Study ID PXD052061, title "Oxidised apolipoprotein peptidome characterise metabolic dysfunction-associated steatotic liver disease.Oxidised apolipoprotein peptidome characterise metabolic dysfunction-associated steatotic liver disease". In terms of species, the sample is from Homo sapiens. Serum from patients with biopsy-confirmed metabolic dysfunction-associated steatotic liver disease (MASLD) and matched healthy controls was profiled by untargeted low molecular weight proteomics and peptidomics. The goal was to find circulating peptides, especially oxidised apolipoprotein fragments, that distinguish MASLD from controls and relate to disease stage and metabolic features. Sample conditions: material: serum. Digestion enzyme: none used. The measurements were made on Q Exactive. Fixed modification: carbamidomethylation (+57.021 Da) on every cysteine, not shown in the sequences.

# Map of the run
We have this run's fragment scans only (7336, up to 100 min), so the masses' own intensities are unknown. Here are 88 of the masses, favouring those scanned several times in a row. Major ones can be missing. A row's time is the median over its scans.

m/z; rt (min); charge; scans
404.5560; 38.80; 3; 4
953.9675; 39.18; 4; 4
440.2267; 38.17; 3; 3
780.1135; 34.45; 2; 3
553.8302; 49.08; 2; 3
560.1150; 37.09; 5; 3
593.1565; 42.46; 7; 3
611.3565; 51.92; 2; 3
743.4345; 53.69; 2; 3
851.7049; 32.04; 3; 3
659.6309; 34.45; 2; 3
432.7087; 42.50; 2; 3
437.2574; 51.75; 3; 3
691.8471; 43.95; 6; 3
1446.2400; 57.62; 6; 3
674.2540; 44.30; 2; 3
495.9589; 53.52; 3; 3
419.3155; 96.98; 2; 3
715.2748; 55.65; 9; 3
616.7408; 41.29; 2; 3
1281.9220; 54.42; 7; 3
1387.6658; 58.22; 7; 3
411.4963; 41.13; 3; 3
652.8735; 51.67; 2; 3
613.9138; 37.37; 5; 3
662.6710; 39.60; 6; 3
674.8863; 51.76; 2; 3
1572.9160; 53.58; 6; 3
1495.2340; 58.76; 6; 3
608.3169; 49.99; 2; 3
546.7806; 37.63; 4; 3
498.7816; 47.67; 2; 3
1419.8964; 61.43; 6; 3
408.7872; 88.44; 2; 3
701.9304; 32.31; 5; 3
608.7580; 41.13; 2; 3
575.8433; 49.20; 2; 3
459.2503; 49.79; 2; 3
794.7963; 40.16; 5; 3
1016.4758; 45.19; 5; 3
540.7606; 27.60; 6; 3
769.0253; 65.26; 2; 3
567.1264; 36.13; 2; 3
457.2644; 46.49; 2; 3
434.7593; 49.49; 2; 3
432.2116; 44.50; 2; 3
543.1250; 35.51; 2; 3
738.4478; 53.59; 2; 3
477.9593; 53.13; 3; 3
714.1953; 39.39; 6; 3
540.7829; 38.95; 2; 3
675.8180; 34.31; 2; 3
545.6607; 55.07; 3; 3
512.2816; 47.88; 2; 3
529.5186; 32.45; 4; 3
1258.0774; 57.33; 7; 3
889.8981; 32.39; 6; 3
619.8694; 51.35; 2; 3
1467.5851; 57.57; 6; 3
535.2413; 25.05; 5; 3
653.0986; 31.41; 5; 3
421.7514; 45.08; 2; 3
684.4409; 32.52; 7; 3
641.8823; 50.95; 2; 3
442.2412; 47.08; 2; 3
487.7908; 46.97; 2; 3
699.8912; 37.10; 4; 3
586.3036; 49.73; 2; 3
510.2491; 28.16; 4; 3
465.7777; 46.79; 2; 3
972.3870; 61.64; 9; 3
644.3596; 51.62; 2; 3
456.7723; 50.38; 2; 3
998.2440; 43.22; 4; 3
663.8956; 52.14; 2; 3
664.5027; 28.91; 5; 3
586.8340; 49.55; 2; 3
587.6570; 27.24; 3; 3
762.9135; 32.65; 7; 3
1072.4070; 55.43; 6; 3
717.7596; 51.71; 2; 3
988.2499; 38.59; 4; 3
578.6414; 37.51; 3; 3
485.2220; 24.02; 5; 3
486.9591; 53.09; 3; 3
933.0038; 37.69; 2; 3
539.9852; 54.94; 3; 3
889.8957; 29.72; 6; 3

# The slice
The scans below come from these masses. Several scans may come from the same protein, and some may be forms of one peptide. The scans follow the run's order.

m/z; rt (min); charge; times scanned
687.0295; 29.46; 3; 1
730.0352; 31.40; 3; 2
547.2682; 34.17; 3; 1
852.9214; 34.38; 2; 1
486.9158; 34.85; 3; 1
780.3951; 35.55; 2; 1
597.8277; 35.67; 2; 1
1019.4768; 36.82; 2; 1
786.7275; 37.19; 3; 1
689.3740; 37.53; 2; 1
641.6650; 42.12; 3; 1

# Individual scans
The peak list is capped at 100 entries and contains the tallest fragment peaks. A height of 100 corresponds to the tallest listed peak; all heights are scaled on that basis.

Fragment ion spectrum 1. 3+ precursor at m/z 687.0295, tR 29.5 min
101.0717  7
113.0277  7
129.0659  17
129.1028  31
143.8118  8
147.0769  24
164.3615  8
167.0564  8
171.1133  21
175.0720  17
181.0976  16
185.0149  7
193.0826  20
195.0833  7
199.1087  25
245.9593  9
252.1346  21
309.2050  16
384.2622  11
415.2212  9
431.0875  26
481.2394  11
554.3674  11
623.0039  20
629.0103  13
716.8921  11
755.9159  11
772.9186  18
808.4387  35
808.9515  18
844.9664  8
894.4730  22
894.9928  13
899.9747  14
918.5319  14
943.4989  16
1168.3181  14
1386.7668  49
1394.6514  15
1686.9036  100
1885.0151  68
Marked peaks:
193.0826 y2 +SS
918.5319 y10
1386.7668 y14
772.9186 y16(2+) +GT
808.4387 y17(2+) +A
1686.9036 y18 +A
894.4730 y19(2+) +T
1885.0151 y20 +P
629.0103 y20(3+)
175.0720 b2 +SS
147.0769 a2
101.0717 AG-CO internal
129.0659 AG internal
171.1133 GL internal
181.0976 PT-H2O internal
199.1087 PT internal
384.2622 KVGV internal
Potential peptides:
1) SSPTAAGTPNKETAGLKVGVSS [strong]

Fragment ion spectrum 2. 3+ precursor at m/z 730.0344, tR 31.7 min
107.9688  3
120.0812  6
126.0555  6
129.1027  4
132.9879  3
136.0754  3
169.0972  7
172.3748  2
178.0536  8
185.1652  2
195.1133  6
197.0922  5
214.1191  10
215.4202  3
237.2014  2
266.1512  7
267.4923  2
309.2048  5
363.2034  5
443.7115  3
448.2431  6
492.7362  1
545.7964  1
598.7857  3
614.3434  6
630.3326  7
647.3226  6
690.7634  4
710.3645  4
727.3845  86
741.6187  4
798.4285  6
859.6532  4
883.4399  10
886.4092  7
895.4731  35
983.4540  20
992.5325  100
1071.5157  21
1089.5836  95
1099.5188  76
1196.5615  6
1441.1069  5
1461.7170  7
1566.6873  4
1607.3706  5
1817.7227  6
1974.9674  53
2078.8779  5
Marked peaks:
630.3326 y6
727.3845 y7 +P
798.4285 y8 +A
895.4731 y9 +P
448.2431 y9(2+)
992.5325 y10 +P
1089.5836 y11 +P
1974.9674 y19
214.1191 b2 +VN
614.3434 b5 +PFR
883.4399 b8 +PGD
1099.5188 b10 +SE
1196.5615 b11 +P
598.7857 b11(2+)
647.3226 b12(2+) +P
1461.7170 b14 +PA
710.3645 y7-NH3
197.0922 b2-NH3
169.0972 PA internal
195.1133 PP internal
266.1512 PPA internal
363.2034 PPPA internal
120.0812 immonium F
Potential peptides:
1) VNPFRPGDSEPPPAPGAQRAQ [strong]

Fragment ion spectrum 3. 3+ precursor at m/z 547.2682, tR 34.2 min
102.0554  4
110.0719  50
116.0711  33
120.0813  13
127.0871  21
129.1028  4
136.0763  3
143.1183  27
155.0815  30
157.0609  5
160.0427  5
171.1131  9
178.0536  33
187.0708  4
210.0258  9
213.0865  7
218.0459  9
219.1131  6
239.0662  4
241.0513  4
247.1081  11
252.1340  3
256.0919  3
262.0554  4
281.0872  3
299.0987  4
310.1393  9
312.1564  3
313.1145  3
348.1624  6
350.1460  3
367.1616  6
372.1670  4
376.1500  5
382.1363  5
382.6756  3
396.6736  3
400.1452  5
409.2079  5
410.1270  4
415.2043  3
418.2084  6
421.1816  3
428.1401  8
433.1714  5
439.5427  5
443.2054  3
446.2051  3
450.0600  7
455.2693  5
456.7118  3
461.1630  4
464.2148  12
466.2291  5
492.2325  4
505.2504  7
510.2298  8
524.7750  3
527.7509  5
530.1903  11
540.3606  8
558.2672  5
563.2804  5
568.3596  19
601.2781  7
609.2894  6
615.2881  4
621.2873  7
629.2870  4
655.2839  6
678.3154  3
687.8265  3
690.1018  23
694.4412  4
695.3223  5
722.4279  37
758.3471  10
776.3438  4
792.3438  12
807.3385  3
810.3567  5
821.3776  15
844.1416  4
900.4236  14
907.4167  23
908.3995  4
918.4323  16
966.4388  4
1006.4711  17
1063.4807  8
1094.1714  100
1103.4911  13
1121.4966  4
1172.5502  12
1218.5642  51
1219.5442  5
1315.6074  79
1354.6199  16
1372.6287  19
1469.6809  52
Marked peaks:
116.0711 y1 +P
558.2672 y5
695.3223 y6 +H
348.1624 y6(2+)
810.3567 y7 +D
907.4167 y8 +P
1006.4711 y9 +V
1121.4966 y10 +D
1218.5642 y11 +P
1315.6074 y12 +P
1372.6287 y13 +G
1469.6809 y14 +P
171.1131 b2 +GL
792.3438 y7-H2O
396.6736 y7-H2O(2+)
1103.4911 y10-H2O
1354.6199 y13-H2O
143.1183 a2
252.1340 PGP internal
310.1393 PPD internal
312.1564 PDV internal
350.1460 PDH internal
367.1616 GPPD internal
372.1670 AYH internal
409.2079 PPDV internal
421.1816 PDHA internal
443.2054 HAAY internal
464.2148 PGPPD internal
563.2804 PGPPDV internal
621.2873 PPDVPD internal
655.2839 PDHAAY internal
110.0719 immonium H
136.0763 immonium Y
Potential peptides:
1) GLPGPPDVPDHAAYHP [very strong]

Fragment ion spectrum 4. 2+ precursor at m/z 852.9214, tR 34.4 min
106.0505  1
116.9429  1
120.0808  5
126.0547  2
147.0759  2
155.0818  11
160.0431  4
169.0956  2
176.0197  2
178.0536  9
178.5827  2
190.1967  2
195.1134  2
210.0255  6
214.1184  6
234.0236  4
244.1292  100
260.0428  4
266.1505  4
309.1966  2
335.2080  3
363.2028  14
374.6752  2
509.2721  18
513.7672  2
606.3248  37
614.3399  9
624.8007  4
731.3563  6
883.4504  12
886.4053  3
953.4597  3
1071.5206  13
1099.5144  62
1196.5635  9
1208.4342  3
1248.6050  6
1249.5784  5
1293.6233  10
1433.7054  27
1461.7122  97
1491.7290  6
Compared with scan 2, the neutral mass is about 483.25 Da lighter. The peaks in common include scan 2's b2, b5, b8, b10, b11 and b14. Shifted by that mass: scan 2's y6 to 147.0759 (y2 here), y7 to 244.1292 (y3 here), y10 to 509.2721 (y6 here), y11 to 606.3248 (y7 here), y19 to 1491.7290 (y15 here).
Marked peaks:
147.0759 y2 +GA
244.1292 y3 +P
509.2721 y6 +PPA
606.3248 y7 +P
1491.7290 y15
214.1184 b2 +VN
614.3399 b5 +PFR
883.4504 b8 +PGD
1099.5144 b10 +SE
1196.5635 b11 +P
1293.6233 b12 +P
1461.7122 b14 +PA
731.3563 b14(2+)
1071.5206 a10
155.0818 PG internal
169.0956 PA internal
195.1134 PP internal
266.1505 PPA internal
363.2028 PPPA internal
120.0808 immonium F
Potential peptides:
1) VNPFRPGDSEPPPAPGA [very strong]

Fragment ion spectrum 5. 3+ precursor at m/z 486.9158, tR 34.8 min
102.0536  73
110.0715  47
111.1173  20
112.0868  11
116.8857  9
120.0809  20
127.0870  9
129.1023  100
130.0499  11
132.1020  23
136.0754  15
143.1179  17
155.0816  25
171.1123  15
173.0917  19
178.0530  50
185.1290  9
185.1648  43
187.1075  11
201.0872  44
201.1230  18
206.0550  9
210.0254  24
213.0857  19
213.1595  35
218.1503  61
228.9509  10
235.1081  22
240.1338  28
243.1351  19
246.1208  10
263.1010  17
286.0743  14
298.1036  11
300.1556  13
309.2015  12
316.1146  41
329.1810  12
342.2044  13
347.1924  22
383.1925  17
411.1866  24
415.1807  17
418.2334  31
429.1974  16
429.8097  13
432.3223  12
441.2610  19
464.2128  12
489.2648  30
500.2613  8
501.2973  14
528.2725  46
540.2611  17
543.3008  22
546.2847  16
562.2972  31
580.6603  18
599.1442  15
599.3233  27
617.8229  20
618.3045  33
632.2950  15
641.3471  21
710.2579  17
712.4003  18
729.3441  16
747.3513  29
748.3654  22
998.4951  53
Marked peaks:
218.1503 y2 +KA
347.1924 y3 +E
418.2334 y4 +A
489.2648 y5 +A
618.3045 y6 +E
747.3513 y7 +E
213.1595 b2 +LV
342.2044 b3 +E
528.2725 b5 +GE
641.3471 b6 +I
712.4003 b7 +A
201.1230 y2-NH3
329.1810 y3-H2O
729.3441 y7-H2O
185.1648 a2
298.1036 EGE-H2O internal
300.1556 GEI internal
316.1146 EGE internal
415.1807 VEGE internal
429.1974 EGEI internal
102.0536 immonium E
Potential peptides:
1) LVEGEIAEEAAEKA [very strong]

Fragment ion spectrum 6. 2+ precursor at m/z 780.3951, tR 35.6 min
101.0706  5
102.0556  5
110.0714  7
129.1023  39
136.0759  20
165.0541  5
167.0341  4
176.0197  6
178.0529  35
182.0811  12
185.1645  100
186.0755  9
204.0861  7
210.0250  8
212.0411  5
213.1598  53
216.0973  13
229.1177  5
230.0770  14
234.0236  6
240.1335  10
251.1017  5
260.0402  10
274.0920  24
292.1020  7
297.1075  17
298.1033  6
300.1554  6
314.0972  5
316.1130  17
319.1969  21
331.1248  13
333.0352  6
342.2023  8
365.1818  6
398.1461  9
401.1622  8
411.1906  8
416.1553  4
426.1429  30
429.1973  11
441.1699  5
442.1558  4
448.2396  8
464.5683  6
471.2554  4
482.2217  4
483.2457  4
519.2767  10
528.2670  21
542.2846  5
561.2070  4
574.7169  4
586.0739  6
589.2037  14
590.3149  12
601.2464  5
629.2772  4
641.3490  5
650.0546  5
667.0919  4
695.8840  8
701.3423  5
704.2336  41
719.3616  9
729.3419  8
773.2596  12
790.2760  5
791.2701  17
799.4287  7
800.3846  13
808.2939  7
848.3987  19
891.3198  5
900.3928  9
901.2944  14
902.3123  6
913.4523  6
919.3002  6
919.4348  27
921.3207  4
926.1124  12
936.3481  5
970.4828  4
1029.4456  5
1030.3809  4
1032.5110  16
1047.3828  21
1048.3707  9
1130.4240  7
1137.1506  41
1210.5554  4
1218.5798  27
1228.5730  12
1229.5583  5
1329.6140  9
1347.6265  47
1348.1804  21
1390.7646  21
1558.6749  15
Compared with scan 5, this peptide measures about 101.05 Da heavier. Shared peaks include that scan's b2, b3, b5 and b6. Shifted by that mass: scan 5's y2 to 319.1969 (y3 here), y3 to 448.2396 (y4 here), y4 to 519.2767 (y5 here), y5 to 590.3149 (y6 here), y6 to 719.3616 (y7 here).
Marked peaks:
319.1969 y3 +KAT
448.2396 y4 +E
519.2767 y5 +A
590.3149 y6 +A
719.3616 y7 +E
848.3987 y8 +E
919.4348 y9 +A
1032.5110 y10 +I
1218.5798 y12 +GE
1347.6265 y13 +E
213.1598 b2 +LV
342.2023 b3 +E
528.2670 b5 +GE
641.3490 b6 +I
102.0556 y1-H2O
701.3423 y7-H2O
1329.6140 y13-H2O
185.1645 a2
298.1033 EGE-H2O internal
300.1554 GEI internal
316.1130 EGE internal
429.1973 EGEI internal
Potential peptides:
1) LVEGEIAEEAAEKAT [very strong]

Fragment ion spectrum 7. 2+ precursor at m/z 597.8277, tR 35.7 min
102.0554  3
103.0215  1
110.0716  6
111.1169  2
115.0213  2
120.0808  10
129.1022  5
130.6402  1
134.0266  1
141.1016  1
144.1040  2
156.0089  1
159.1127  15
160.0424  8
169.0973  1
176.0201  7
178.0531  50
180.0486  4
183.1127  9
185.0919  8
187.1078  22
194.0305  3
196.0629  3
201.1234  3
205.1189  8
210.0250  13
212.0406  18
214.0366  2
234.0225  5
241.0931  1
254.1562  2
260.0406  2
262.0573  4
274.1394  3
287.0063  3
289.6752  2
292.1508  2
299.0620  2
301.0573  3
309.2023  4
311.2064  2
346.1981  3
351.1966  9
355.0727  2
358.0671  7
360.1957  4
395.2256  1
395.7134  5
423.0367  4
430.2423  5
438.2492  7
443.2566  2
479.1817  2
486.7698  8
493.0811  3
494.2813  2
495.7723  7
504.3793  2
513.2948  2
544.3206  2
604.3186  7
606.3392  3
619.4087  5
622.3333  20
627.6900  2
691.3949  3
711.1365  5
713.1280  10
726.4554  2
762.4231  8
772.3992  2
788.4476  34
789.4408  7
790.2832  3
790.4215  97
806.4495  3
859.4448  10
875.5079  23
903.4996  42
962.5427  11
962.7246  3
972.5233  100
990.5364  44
Marked peaks:
205.1189 y2 +VS
292.1508 y3 +S
185.0919 b2 +[+42.0106]-AA
438.2492 b4 +PR
622.3333 b6 +PS
360.1957 b7(2+) +P
790.4215 b8 +A
395.7134 b8(2+)
903.4996 b9 +I
990.5364 b10 +S
495.7723 b10(2+)
187.1078 y2-H2O
274.1394 y3-H2O
604.3186 b6-H2O
443.2566 b9-H2O(2+)
972.5233 b10-H2O
486.7698 b10-H2O(2+)
762.4231 a8
875.5079 a9
962.5427 a10
141.1016 AP-CO internal
169.0973 AP internal
183.1127 IS-H2O internal
201.1234 IS internal
606.3392 PRPSPA internal
Potential peptides:
1) [+42.0106]-AAPRPSPAISVS [very strong]

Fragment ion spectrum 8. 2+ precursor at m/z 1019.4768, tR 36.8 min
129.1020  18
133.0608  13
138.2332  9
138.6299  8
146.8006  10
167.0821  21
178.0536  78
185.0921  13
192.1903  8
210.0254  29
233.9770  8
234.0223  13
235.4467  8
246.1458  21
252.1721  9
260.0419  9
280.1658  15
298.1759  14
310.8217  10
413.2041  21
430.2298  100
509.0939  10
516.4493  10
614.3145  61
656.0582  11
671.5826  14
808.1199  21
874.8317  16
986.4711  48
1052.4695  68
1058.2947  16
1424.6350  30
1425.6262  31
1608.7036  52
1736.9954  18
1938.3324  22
Marked peaks:
133.0608 y1 +N
246.1458 y2 +L
430.2298 y4 +PS
614.3145 y6 +PS
986.4711 y10
1052.4695 b10
1424.6350 b14
413.2041 y4-NH3
167.0821 PS-H2O internal
185.0921 PS internal
280.1658 PSL-H2O internal
298.1759 PSL internal
1425.6262 b14 M+1
Potential peptides:
1) [-17.0265]-QEKPSSPSPMPSSTPSPSLN [strong]

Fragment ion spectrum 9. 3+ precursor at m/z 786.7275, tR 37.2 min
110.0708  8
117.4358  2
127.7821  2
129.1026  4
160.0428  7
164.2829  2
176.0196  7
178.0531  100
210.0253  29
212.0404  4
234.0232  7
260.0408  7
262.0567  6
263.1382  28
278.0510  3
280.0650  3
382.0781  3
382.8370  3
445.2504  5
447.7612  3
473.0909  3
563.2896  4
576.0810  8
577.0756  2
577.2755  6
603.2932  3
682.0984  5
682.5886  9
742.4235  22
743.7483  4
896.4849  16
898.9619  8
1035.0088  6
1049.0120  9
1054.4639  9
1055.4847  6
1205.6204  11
Marked peaks:
263.1382 y2 +PF
1054.4639 y9
577.2755 y10(2+) +V
742.4235 b7
896.4849 b9 +PG
1205.6204 b12 +PPD
110.0708 immonium H
Potential peptides:
1) SSRQLGLPGPPDVPDHAAYHPF [weak]

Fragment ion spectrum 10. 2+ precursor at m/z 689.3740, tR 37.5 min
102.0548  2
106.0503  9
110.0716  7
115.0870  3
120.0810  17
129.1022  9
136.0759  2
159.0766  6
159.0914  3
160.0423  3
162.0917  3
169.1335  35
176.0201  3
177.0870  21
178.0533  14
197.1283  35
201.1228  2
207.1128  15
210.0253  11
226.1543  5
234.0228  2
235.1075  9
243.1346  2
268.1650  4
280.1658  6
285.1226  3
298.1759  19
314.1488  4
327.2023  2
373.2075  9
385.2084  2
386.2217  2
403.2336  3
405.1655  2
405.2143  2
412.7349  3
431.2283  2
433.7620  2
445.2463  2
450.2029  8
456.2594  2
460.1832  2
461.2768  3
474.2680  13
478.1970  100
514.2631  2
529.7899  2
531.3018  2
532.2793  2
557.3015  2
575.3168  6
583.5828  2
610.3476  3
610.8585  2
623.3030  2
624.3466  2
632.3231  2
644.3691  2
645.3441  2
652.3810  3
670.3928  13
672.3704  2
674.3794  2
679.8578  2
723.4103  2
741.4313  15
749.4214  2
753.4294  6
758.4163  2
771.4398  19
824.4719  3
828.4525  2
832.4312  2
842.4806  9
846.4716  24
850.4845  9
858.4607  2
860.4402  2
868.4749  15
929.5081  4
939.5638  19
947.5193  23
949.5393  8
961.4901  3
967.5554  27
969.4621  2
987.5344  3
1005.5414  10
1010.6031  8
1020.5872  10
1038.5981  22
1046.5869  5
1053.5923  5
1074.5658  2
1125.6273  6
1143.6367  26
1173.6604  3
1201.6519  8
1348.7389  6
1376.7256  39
Marked peaks:
106.0503 y1 +S
177.0870 y2 +A
373.2075 y4 +PV
749.4214 y7 +KFT
846.4716 y8 +P
947.5193 y9 +T
474.2680 y9(2+)
1046.5869 y10 +V
1143.6367 y11 +P
235.1075 b2 +FS
431.2283 b4 +PV
532.2793 b5 +T
1005.5414 b9
1201.6519 b11 +PV
159.0766 y2-H2O
828.4525 y8-H2O
929.5081 y9-H2O
1125.6273 y11-H2O
314.1488 b3-H2O
514.2631 b5-H2O
987.5344 b9-H2O
207.1128 a2
403.2336 a4
1173.6604 a11
268.1650 PVA internal
280.1658 PVT-H2O internal
298.1759 PVT internal
327.2023 TPK internal
385.2084 SPVT internal
445.2463 FTPV internal
670.3928 PVTPKF internal
120.0810 immonium F
Potential peptides:
1) FSPVTPKFTPVAS [very strong]

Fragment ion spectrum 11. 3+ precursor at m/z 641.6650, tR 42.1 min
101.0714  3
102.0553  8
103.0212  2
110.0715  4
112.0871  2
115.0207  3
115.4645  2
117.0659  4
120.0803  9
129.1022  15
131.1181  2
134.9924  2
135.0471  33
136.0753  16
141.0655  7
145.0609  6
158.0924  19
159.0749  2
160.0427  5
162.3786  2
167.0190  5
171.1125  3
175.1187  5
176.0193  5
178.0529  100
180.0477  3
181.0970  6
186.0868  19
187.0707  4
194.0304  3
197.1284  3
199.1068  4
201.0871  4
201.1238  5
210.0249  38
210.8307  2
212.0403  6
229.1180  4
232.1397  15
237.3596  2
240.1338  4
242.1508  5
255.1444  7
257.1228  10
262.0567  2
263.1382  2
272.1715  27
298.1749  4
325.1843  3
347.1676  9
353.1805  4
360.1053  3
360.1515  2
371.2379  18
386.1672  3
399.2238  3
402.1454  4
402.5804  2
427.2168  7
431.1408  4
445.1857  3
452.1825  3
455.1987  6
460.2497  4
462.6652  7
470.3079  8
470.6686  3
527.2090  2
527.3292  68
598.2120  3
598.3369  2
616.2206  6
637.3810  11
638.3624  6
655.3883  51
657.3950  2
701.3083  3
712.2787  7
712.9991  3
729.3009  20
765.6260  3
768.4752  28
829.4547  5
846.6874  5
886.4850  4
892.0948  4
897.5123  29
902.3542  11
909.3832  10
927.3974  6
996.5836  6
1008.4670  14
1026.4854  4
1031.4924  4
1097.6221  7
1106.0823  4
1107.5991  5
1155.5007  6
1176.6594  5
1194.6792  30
Marked peaks:
175.1187 y1 +R
272.1715 y2 +P
371.2379 y3 +V
470.3079 y4 +V
527.3292 y5 +G
655.3883 y6 +Q
768.4752 y7 +L
897.5123 y8 +E
996.5836 y9 +V
1097.6221 y10 +T
1194.6792 y11 +P
186.0868 b2 +NA
257.1228 b3 +A
386.1672 b4 +E
616.2206 b6 +DD
729.3009 b7 +L
927.3974 b9 +PT
1026.4854 b10 +V
1155.5007 b11 +E
255.1444 y2-NH3
638.3624 y6-NH3
1176.6594 y11-H2O
598.2120 b6-H2O
712.2787 b7-NH3
909.3832 b9-H2O
1008.4670 b10-H2O
158.0924 a2
701.3083 a7
171.1125 PT-CO internal
181.0970 PT-H2O internal
197.1284 VP internal
199.1068 PT internal
201.0871 AE internal
201.1238 TV internal
229.1180 DL internal
242.1508 LQ internal
298.1749 PTV internal
360.1053 EDD internal
427.2168 DLPT internal
431.1408 AEDD internal
101.0714 immonium Q
102.0553 immonium E
112.0871 immonium R-NH3
Potential peptides:
1) NAAEDDLPTVELQGVVPR [very strong]

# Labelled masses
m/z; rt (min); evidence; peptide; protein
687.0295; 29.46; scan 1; SSPTAAGTPNKETAGLKVGVSS; CALD1
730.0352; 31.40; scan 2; VNPFRPGDSEPPPAPGAQRAQ; ZYX
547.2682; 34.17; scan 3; GLPGPPDVPDHAAYHP; ITIH4
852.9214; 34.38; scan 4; VNPFRPGDSEPPPAPGA; ZYX
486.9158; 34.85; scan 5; LVEGEIAEEAAEKA; CAVIN2
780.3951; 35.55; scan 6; LVEGEIAEEAAEKAT; CAVIN2
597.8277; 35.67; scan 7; [+42.0106]-AAPRPSPAISVS; ZYX
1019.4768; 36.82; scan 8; [-17.0265]-QEKPSSPSPMPSSTPSPSLN; CAVIN2
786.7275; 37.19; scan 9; SSRQLGLPGPPDVPDHAAYHPF (uncertain); ITIH4, if the peptide is right
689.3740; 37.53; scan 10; FSPVTPKFTPVAS; ZYX
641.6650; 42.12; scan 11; NAAEDDLPTVELQGVVPR; F13A1

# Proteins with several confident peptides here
- Scans 2, 4, 7 and 10: 4 peptides of Zyxin (ZYX, Q15942). These scans cover residues 2-13, 36-56 and 266-278 of its 572 residues.
- Scans 5, 6 and 8: 3 peptides of Caveolae-associated protein 2 (CAVIN2, O95810). These scans cover residues 20-39 and 346-360 of its 425 residues.